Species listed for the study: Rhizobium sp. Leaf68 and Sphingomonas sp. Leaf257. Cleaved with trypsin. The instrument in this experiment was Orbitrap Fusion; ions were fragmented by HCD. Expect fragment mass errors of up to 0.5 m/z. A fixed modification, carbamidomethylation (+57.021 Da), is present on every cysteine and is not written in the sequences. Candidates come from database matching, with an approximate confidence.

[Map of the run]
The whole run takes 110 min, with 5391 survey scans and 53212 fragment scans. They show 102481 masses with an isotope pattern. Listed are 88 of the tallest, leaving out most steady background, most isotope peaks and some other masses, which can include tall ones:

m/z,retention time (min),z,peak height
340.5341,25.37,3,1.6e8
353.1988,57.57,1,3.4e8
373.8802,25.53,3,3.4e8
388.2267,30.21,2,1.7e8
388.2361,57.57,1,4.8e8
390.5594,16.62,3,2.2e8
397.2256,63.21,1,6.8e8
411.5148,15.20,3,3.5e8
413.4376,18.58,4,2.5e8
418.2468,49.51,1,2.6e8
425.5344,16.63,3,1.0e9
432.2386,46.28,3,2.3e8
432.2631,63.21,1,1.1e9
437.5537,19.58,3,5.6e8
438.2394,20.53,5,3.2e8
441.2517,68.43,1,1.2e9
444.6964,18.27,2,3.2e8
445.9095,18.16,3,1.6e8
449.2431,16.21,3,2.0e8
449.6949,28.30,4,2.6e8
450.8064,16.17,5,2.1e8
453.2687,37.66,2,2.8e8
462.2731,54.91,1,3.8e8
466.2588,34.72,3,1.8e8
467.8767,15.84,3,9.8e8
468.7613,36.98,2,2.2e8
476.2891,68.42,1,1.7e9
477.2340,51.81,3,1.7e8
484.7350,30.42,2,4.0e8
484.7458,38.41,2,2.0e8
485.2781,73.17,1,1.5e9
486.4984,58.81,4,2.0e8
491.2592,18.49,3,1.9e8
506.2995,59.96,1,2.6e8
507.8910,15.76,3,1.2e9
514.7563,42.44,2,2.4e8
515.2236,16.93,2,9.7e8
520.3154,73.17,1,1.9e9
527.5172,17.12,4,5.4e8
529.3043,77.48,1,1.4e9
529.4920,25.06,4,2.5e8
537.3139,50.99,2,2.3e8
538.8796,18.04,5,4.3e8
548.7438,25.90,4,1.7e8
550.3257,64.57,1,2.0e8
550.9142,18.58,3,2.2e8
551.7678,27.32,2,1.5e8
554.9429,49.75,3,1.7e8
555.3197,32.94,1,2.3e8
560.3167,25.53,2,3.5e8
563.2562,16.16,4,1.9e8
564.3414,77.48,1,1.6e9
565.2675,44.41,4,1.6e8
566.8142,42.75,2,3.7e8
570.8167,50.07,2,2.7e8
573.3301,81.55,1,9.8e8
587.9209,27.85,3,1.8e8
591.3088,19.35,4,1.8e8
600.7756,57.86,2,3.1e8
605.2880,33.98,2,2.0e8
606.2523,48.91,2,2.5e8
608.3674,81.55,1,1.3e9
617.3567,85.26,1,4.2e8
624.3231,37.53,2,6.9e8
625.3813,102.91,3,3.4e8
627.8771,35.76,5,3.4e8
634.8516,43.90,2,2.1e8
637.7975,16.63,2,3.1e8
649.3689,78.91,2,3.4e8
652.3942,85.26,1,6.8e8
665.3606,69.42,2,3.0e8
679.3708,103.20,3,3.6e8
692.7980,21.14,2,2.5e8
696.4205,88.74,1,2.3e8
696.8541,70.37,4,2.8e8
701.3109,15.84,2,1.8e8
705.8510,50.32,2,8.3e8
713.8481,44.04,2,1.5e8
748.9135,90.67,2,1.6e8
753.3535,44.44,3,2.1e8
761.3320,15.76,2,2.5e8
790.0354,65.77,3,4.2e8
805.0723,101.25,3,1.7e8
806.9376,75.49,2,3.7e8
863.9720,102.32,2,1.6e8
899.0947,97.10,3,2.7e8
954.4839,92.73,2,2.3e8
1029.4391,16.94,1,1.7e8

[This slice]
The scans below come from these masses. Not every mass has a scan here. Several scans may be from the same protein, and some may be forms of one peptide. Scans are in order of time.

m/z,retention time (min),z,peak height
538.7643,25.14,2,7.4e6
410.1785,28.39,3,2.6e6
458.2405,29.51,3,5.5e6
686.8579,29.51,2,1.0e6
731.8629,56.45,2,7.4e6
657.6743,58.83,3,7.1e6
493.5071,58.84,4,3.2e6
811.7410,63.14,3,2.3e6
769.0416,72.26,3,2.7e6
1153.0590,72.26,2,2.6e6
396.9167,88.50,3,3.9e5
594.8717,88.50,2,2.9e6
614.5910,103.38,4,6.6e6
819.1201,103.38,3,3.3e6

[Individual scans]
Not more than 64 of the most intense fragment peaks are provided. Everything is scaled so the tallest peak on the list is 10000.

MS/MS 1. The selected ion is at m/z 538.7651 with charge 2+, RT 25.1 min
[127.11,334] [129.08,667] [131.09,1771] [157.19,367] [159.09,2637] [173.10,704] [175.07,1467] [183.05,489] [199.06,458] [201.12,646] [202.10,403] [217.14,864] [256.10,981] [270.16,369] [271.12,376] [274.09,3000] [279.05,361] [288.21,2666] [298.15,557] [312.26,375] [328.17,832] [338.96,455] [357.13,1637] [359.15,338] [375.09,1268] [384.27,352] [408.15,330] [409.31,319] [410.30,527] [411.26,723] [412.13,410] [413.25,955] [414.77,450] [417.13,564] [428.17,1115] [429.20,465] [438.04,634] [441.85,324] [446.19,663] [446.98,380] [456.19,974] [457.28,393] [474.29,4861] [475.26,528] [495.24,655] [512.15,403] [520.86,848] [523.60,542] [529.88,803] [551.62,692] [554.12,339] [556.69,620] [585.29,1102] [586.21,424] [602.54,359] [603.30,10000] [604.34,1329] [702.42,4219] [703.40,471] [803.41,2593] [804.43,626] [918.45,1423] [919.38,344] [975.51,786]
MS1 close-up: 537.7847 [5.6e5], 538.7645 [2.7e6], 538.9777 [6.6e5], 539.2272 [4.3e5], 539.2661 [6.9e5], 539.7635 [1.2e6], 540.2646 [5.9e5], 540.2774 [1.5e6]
Candidates, best first:
1. TGDTVEGEIR	99%
From: Transcription termination factor Rho (rho, A0A147IUQ9, Sphingomonas sanguinis)
Fragment assignments: [(131.09, "a2"), (157.19, "y1-H2O"), (159.09, "b2"), (175.07, "y1"), (256.10, "b3-H2O"), (270.16, "y2-H2O"), (271.12, "y2-NH3"), (274.09, "b3"), (288.21, "y2"), (357.13, "b4-H2O"), (375.09, "b4"), (417.13, "y3"), (446.19, "a5"), (456.19, "b5-H2O"), (474.29, "y4"), (475.26, "y4 iso1"), (529.88, "p-H2O²⁺"), (585.29, "b6-H2O or y5-H2O"), (603.30, "y5"), (604.34, "y5 iso1"), (702.42, "y6"), (703.40, "y6 iso1"), (803.41, "y7"), (804.43, "y7 iso1"), (918.45, "y8"), (919.38, "y8 iso1"), (975.51, "y9")]

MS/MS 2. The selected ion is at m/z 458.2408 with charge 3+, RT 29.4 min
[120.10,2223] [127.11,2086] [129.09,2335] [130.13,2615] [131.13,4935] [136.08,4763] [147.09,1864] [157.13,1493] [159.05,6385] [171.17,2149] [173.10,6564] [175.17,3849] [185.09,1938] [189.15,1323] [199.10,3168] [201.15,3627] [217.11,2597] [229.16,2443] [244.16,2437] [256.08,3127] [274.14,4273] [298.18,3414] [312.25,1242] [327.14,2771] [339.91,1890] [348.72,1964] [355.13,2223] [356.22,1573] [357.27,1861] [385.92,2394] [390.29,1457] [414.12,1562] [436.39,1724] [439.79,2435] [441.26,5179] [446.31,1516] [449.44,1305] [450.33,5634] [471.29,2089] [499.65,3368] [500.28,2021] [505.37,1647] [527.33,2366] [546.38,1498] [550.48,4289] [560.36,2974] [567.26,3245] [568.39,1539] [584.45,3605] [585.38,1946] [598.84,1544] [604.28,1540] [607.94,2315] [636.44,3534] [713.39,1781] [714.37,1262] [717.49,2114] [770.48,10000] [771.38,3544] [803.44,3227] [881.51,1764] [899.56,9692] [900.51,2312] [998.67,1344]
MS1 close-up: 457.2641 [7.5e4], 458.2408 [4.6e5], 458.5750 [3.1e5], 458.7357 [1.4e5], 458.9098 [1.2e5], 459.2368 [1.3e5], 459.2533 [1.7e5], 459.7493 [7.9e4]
Against scan 1, the neutral mass is about 296.18 Da heavier. The peaks in common include scan 1's b2 and b3. Moved by the same mass: scan 1's y1 to 471.29 (y4 here), y2 to 584.45 (y5 here), y3 to 713.39 (y6 here), y4 to 770.48 (y7 here), y5 to 899.56 (y8 here).
Candidates, best first:
1. TGDTVEGEIRAPK	99%
From: Transcription termination factor Rho (rho, A0A147IUQ9, Sphingomonas sanguinis)
Fragment assignments: [(129.09, "y1-H2O"), (130.13, "y1-NH3"), (131.13, "a2"), (147.09, "y1"), (159.05, "b2"), (244.16, "y2"), (256.08, "b3-H2O"), (274.14, "b3"), (357.27, "y6²⁺"), (385.92, "y7²⁺"), (450.33, "y8²⁺"), (471.29, "y4"), (499.65, "y9²⁺"), (550.48, "y10²⁺"), (584.45, "y5"), (607.94, "y11²⁺"), (636.44, "y12²⁺"), (713.39, "y6"), (770.48, "y7"), (771.38, "y7 iso1"), (881.51, "y8-H2O"), (899.56, "y8"), (900.51, "y8 iso1"), (998.67, "y9")]

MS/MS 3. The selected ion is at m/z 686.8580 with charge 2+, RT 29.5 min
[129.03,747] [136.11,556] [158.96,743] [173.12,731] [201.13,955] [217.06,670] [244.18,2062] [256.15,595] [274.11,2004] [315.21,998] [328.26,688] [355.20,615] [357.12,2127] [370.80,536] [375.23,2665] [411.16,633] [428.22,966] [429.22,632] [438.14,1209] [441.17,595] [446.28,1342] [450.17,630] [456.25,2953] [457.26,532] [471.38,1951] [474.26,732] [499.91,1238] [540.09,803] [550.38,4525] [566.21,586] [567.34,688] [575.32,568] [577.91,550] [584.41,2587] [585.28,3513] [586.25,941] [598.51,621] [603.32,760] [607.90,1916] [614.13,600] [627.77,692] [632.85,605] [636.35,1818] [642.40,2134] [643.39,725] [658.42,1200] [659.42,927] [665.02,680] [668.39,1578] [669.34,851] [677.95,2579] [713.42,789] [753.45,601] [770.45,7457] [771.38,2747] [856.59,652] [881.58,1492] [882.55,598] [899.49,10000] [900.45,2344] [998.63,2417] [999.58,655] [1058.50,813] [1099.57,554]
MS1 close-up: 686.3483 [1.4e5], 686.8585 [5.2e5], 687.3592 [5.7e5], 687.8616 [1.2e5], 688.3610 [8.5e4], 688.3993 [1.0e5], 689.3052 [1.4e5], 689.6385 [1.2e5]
The same neutral mass as scan 2, at another charge and at about the same time. Shared peaks include scan 2's y7, y8, y8²⁺, y9, y9²⁺, y10²⁺, y11²⁺ and y12²⁺.
Candidates, best first:
1. TGDTVEGEIRAPK	99%
From: Transcription termination factor Rho (rho, A0A147IUQ9, Sphingomonas sanguinis)
Fragment assignments: [(129.03, "y1-H2O"), (158.96, "b2"), (244.18, "y2"), (256.15, "b3-H2O"), (274.11, "b3"), (315.21, "y3"), (357.12, "b4-H2O"), (375.23, "b4"), (446.28, "a5"), (450.17, "y8²⁺"), (456.25, "b5-H2O"), (457.26, "b5-H2O iso1"), (471.38, "y4"), (474.26, "b5"), (499.91, "y9²⁺"), (550.38, "y10²⁺"), (567.34, "y5-NH3"), (575.32, "a6"), (584.41, "y5"), (585.28, "b6-H2O"), (586.25, "b6-H2O iso1"), (603.32, "b6"), (607.90, "y11²⁺"), (636.35, "y12²⁺"), (677.95, "p-H2O²⁺"), (713.42, "y6"), (753.45, "y7-NH3"), (770.45, "y7"), (771.38, "y7 iso1"), (881.58, "y8-H2O"), (899.49, "y8"), (900.45, "y8 iso1"), (998.63, "y9"), (999.58, "y9 iso1"), (1058.50, "b10"), (1099.57, "y10")]

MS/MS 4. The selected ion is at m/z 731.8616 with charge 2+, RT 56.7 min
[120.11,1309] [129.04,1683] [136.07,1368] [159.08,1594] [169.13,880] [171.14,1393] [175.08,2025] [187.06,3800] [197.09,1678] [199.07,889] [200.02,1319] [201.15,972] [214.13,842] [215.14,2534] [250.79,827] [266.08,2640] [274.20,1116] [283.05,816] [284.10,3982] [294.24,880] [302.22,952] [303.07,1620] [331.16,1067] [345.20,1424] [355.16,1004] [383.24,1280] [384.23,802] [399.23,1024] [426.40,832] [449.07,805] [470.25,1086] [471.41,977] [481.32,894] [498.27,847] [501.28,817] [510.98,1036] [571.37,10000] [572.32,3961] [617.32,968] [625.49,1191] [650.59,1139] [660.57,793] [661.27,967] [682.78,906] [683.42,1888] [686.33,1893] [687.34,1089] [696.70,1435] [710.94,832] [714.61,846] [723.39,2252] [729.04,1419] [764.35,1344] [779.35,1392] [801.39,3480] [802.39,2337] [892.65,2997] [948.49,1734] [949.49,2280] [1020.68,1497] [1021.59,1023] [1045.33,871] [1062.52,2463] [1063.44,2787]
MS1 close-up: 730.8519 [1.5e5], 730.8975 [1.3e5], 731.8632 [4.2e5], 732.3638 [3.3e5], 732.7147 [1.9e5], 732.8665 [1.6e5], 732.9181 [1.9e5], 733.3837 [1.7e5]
Candidates, best first:
1. LTSVNFDDPEAVR	99%
From: Transcription termination factor Rho (rho, A0A147IUQ9, Sphingomonas sanguinis)
Fragment assignments: [(120.11, "immonium F"), (175.08, "y1"), (187.06, "a2"), (197.09, "b2-H2O"), (215.14, "b2"), (274.20, "y2 or a3"), (284.10, "b3-H2O"), (302.22, "b3"), (345.20, "y3"), (383.24, "b4-H2O"), (498.27, "b5-NH3"), (571.37, "y5"), (572.32, "y5 iso1"), (686.33, "y6"), (687.34, "y6 iso1"), (801.39, "y7"), (802.39, "y7 iso1"), (948.49, "y8"), (1062.52, "y9")]

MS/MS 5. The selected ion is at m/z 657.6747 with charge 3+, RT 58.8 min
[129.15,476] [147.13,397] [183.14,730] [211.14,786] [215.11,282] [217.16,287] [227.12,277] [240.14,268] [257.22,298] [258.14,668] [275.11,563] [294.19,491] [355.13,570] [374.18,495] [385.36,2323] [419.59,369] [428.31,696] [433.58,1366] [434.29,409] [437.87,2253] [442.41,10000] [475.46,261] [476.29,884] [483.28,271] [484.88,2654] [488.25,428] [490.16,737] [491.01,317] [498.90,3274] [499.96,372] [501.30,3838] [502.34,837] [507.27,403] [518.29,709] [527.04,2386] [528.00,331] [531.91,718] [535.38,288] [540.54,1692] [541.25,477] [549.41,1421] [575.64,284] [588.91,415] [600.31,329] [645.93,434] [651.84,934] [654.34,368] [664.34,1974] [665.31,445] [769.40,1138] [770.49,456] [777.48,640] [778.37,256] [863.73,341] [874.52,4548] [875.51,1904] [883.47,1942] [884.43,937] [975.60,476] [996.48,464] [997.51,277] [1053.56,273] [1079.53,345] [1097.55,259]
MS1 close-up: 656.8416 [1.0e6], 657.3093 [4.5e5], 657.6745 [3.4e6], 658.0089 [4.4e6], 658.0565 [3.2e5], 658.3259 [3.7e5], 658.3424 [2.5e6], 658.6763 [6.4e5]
Candidates, best first:
1. HRVNFDNLTPLYPEQK	99%
From: Transcription termination factor Rho (rho, A0A147IUQ9, Sphingomonas sanguinis)
Fragment assignments: [(129.15, "y1-H2O"), (147.13, "y1"), (257.22, "y2-H2O"), (258.14, "y2-NH3"), (275.11, "y2"), (294.19, "b2"), (385.36, "b6²⁺"), (437.87, "y7²⁺"), (442.41, "b7²⁺"), (483.28, "y4-H2O"), (488.25, "y8²⁺"), (498.90, "b8²⁺"), (501.30, "y4"), (502.34, "y4 iso1"), (507.27, "b4"), (540.54, "b9-H2O²⁺"), (549.41, "b9²⁺"), (651.84, "p-H2O³⁺"), (664.34, "y5"), (665.31, "y5 iso1"), (769.40, "b6"), (770.49, "b6 iso1"), (777.48, "y6"), (778.37, "y6 iso1"), (874.52, "y7"), (875.51, "y7 iso1"), (883.47, "b7"), (884.43, "b7 iso1"), (975.60, "y8"), (996.48, "b8"), (997.51, "b8 iso1"), (1079.53, "b9-H2O"), (1097.55, "b9")]

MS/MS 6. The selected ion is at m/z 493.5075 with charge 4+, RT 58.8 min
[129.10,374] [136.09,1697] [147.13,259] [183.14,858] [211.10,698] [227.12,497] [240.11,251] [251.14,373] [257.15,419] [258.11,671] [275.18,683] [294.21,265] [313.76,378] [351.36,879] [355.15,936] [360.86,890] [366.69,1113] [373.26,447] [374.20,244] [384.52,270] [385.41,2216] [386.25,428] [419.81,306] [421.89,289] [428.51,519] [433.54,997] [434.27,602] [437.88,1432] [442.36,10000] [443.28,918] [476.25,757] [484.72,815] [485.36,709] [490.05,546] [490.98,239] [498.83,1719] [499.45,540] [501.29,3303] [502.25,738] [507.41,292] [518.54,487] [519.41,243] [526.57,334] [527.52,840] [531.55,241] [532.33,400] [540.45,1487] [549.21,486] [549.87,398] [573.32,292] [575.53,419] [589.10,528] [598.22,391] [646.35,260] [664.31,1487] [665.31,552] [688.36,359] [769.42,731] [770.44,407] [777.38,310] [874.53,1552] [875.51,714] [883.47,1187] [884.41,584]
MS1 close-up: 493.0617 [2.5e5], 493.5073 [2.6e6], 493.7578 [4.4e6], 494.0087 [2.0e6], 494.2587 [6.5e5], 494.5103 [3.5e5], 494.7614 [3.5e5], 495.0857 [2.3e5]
The same neutral mass as scan 5, at another charge and at about the same time. Shared peaks include that scan's b8²⁺, y1, y2, y4, y5, y6, y7 and y7²⁺.
Candidates, best first:
1. HRVNFDNLTPLYPEQK	99%
From: Transcription termination factor Rho (rho, A0A147IUQ9, Sphingomonas sanguinis)
Fragment assignments: [(136.09, "immonium Y"), (147.13, "y1"), (257.15, "y2-H2O"), (275.18, "y2"), (294.21, "b2"), (366.69, "b9³⁺"), (385.41, "b6²⁺"), (437.88, "y7²⁺"), (442.36, "b7²⁺"), (498.83, "b8²⁺"), (501.29, "y4"), (502.25, "y4 iso1"), (507.41, "b4"), (540.45, "b9-H2O²⁺"), (646.35, "y5-H2O"), (664.31, "y5"), (665.31, "y5 iso1"), (769.42, "b6"), (770.44, "b6 iso1"), (777.38, "y6"), (874.53, "y7"), (875.51, "y7 iso1"), (883.47, "b7"), (884.41, "b7 iso1")]

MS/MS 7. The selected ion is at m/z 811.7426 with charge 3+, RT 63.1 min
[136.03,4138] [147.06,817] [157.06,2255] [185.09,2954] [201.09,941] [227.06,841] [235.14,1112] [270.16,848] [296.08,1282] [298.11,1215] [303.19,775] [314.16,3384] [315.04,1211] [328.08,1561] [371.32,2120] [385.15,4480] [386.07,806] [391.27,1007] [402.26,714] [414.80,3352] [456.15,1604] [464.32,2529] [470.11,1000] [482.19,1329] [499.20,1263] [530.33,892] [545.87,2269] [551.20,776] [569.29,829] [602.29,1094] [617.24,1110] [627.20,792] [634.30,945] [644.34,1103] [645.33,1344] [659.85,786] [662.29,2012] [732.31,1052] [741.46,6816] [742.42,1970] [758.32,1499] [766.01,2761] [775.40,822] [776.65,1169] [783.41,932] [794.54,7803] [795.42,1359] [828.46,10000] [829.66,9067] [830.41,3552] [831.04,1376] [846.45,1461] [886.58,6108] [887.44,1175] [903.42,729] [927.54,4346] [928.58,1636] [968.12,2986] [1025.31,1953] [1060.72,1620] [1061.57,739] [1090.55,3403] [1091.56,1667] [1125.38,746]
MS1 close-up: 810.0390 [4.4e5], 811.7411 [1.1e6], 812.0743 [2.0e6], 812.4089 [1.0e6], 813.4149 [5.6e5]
Candidates, best first:
1. SPEANYLAGPDDIYVSPNQVRK	99%
From: Transcription termination factor Rho (rho, A0A147IUQ9, Sphingomonas sanguinis)
Fragment assignments: [(136.03, "immonium Y"), (147.06, "y1"), (157.06, "a2"), (185.09, "b2"), (296.08, "b3-H2O"), (303.19, "y2"), (314.16, "b3"), (371.32, "y6²⁺"), (385.15, "b4"), (386.07, "b4 iso1"), (402.26, "y3"), (414.80, "y7²⁺"), (464.32, "y8²⁺"), (482.19, "b5-NH3"), (499.20, "b5"), (530.33, "y4"), (545.87, "y9²⁺"), (634.30, "a6"), (644.34, "y5"), (659.85, "y11²⁺"), (662.29, "b6"), (741.46, "y6"), (742.42, "y6 iso1"), (758.32, "b7-NH3"), (766.01, "y13²⁺"), (775.40, "b7"), (794.54, "y14²⁺"), (828.46, "y7"), (830.41, "y15²⁺"), (846.45, "b8"), (886.58, "y16²⁺"), (903.42, "b9"), (927.54, "y8"), (928.58, "y8 iso1"), (968.12, "y17²⁺"), (1025.31, "y18²⁺"), (1060.72, "y19²⁺"), (1090.55, "y9"), (1091.56, "y9 iso1"), (1125.38, "y20²⁺")]

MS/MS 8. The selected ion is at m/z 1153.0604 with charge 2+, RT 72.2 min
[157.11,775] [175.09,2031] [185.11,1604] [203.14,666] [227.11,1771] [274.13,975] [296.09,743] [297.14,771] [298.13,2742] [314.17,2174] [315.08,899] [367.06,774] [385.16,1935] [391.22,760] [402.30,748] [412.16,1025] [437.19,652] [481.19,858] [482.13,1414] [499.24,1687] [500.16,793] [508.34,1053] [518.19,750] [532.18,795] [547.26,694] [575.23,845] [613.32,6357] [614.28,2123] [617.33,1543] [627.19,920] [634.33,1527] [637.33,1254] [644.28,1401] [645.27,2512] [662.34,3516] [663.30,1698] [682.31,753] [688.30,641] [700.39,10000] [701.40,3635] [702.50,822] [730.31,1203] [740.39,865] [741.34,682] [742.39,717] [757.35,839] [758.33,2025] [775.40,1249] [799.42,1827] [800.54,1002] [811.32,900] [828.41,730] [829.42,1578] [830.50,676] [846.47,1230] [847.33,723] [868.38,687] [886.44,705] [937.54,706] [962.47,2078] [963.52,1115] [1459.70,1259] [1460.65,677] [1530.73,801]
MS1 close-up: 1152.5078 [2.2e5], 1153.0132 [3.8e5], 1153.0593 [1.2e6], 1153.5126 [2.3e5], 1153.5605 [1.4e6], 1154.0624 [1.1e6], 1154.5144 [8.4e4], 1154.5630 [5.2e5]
Compared with scan 7, the neutral mass is about 128.10 Da lighter. Shared peaks include that scan's b2, b3, b4, b5, b6, b7 and b8. Shifted by that mass: that scan's y2 to 175.09 (y1 here), y3 to 274.13 (y2 here), y4 to 402.30 (y3 here), y6 to 613.32 (y5 here), y7 to 700.39 (y6 here).
Candidates, best first:
1. SPEANYLAGPDDIYVSPNQVR	99%
From: Transcription termination factor Rho (rho, A0A147IUQ9, Sphingomonas sanguinis)
Fragment assignments: [(175.09, "y1"), (185.11, "b2"), (274.13, "y2"), (296.09, "b3-H2O"), (297.14, "b3-NH3"), (314.17, "b3"), (367.06, "b4-H2O"), (385.16, "b4"), (402.30, "y3"), (481.19, "b5-H2O"), (482.13, "b5-NH3"), (499.24, "b5"), (613.32, "y5"), (614.28, "y5 iso1"), (634.33, "a6"), (644.28, "b6-H2O"), (645.27, "b6-NH3"), (662.34, "b6"), (663.30, "b6 iso1"), (682.31, "y6-H2O"), (700.39, "y6"), (701.40, "y6 iso1"), (730.31, "y13²⁺"), (757.35, "b7-H2O"), (758.33, "b7-NH3"), (775.40, "b7"), (799.42, "y7"), (800.54, "y7 iso1"), (828.41, "b8-H2O"), (829.42, "b8-NH3"), (830.50, "b8-NH3 iso1"), (846.47, "b8"), (847.33, "b8 iso1"), (886.44, "b9-NH3"), (962.47, "y8"), (963.52, "y8 iso1"), (1459.70, "y13"), (1460.65, "y13 iso1"), (1530.73, "y14")]

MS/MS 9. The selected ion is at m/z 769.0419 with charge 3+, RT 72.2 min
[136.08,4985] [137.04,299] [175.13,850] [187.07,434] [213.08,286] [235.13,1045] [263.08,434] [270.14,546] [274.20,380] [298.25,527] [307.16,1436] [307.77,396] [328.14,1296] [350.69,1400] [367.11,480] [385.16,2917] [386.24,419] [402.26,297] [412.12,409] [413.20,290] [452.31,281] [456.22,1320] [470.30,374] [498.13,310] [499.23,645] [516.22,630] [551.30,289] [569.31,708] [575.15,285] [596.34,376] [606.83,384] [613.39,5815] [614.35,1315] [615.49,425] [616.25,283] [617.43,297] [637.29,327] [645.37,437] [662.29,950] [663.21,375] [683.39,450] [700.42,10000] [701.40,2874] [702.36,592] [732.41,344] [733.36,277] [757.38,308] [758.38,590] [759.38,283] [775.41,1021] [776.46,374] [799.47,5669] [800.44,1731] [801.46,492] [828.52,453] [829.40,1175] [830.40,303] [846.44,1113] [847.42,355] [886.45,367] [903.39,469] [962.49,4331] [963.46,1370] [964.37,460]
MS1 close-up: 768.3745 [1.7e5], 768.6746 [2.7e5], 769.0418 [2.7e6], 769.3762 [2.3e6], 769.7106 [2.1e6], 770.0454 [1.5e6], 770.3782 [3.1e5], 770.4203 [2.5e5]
Same neutral mass as scan 8, at another charge and at about the same time. Shared peaks include that scan's b8, y1, y2, y3, y5, y6, y7 and y8.
Candidates, best first:
1. SPEANYLAGPDDIYVSPNQVR	99%
From: Transcription termination factor Rho (rho, A0A147IUQ9, Sphingomonas sanguinis)
Fragment assignments: [(136.08, "immonium Y"), (175.13, "y1"), (274.20, "y2"), (307.16, "y5²⁺"), (350.69, "y6²⁺"), (385.16, "b4"), (386.24, "b4 iso1"), (402.26, "y3"), (516.22, "y4"), (613.39, "y5"), (614.35, "y5 iso1"), (662.29, "b6"), (663.21, "b6 iso1"), (683.39, "y6-NH3"), (700.42, "y6"), (701.40, "y6 iso1"), (758.38, "b7-NH3"), (759.38, "b7-NH3 iso1"), (775.41, "b7"), (776.46, "b7 iso1"), (799.47, "y7"), (800.44, "y7 iso1"), (829.40, "b8-NH3"), (830.40, "b8-NH3 iso1"), (846.44, "b8"), (847.42, "b8 iso1"), (903.39, "b9"), (962.49, "y8"), (963.46, "y8 iso1")]

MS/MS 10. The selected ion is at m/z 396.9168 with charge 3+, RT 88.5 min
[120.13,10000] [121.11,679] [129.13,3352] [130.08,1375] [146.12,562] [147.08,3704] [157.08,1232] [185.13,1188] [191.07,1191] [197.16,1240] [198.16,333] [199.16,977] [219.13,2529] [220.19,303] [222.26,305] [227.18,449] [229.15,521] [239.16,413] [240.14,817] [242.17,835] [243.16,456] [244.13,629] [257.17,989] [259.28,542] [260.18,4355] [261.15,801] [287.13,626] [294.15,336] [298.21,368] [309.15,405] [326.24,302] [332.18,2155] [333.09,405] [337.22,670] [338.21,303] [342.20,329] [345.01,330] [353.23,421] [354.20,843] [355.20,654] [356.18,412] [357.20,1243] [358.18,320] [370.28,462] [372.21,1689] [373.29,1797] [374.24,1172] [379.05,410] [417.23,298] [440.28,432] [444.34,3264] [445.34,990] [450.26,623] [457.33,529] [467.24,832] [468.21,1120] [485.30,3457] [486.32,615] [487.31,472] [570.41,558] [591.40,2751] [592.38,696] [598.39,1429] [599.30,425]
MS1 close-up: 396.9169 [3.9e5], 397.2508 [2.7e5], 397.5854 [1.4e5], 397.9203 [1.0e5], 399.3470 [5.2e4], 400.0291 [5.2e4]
Candidates, best first:
1. KQDLLFAILK	99%
From: Transcription termination factor Rho (rho, A0A147IUQ9, Sphingomonas sanguinis)
Fragment assignments: [(120.13, "immonium F"), (129.13, "y1-H2O or b2²⁺"), (147.08, "y1"), (229.15, "a2"), (239.16, "b2-H2O"), (240.14, "b2-NH3"), (242.17, "y2-H2O"), (257.17, "b2"), (260.18, "y2"), (354.20, "b3-H2O"), (372.21, "b3"), (373.29, "y3"), (444.34, "y4"), (445.34, "y4 iso1"), (467.24, "b4-H2O or y8²⁺"), (468.21, "b4-NH3"), (485.30, "b4"), (486.32, "b4 iso1"), (591.40, "y5"), (592.38, "y5 iso1"), (598.39, "b5"), (599.30, "b5 iso1")]

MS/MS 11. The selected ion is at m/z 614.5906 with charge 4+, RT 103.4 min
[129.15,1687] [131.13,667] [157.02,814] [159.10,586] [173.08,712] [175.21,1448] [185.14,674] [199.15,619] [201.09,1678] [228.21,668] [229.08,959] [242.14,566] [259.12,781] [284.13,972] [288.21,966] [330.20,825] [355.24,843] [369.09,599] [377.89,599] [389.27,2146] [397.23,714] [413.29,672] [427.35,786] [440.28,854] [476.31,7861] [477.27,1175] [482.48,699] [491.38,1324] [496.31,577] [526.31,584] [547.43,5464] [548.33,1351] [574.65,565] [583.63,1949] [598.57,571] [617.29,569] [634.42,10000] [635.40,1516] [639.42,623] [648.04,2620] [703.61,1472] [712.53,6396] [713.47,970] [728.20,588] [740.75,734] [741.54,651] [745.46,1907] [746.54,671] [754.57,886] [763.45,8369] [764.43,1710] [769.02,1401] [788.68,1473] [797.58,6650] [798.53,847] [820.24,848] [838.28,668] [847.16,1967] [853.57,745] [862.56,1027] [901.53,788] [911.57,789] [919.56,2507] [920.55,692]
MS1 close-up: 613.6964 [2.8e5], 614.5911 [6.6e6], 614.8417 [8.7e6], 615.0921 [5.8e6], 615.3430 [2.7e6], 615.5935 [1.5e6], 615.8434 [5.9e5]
Candidates, best first:
1. KKTPADLVQLAEELGVESASTLR	99%
From: Transcription termination factor Rho (rho, A0A147IUQ9, Sphingomonas sanguinis)
Fragment assignments: [(129.15, "b2²⁺"), (175.21, "y1"), (228.21, "b4²⁺"), (288.21, "y2"), (377.89, "b7²⁺"), (389.27, "y3"), (476.31, "y4"), (477.27, "y4 iso1"), (491.38, "b9²⁺"), (526.31, "b5"), (547.43, "y5"), (548.33, "y5 iso1"), (583.63, "b11²⁺"), (634.42, "y6"), (635.40, "y6 iso1"), (648.04, "b12²⁺"), (703.61, "b13-H2O²⁺"), (712.53, "b13²⁺"), (745.46, "y7-H2O"), (746.54, "y7-H2O iso1"), (754.57, "b7"), (763.45, "y7"), (764.43, "y7 iso1"), (769.02, "b14²⁺"), (788.68, "b15-H2O²⁺"), (797.58, "b15²⁺"), (847.16, "b16²⁺"), (853.57, "b8"), (862.56, "y8"), (901.53, "y9-H2O"), (911.57, "b17²⁺"), (919.56, "y9"), (920.55, "y9 iso1")]

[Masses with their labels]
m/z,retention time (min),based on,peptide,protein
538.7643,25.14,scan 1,TGDTVEGEIR,rho
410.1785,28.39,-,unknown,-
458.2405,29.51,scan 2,TGDTVEGEIRAPK,rho
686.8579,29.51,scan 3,TGDTVEGEIRAPK,rho
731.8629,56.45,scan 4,LTSVNFDDPEAVR,rho
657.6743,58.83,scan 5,HRVNFDNLTPLYPEQK,rho
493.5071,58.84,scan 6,HRVNFDNLTPLYPEQK,rho
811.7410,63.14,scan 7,SPEANYLAGPDDIYVSPNQVRK,rho
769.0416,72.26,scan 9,SPEANYLAGPDDIYVSPNQVR,rho
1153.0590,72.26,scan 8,SPEANYLAGPDDIYVSPNQVR,rho
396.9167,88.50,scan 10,KQDLLFAILK,rho
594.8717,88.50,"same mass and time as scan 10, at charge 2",KQDLLFAILK,rho
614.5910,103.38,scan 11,KKTPADLVQLAEELGVESASTLR,rho
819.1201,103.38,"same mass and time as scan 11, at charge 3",KKTPADLVQLAEELGVESASTLR,rho

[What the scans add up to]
- Scans 1, 2, 3, 4, 5, 6, 7, 8, 9, 10 and 11: 8 peptides of Transcription termination factor Rho (rho, A0A147IUQ9, Sphingomonas sanguinis). These scans cover residues 8-40, 67-88, 93-105 and 116-144 of its 418 residues.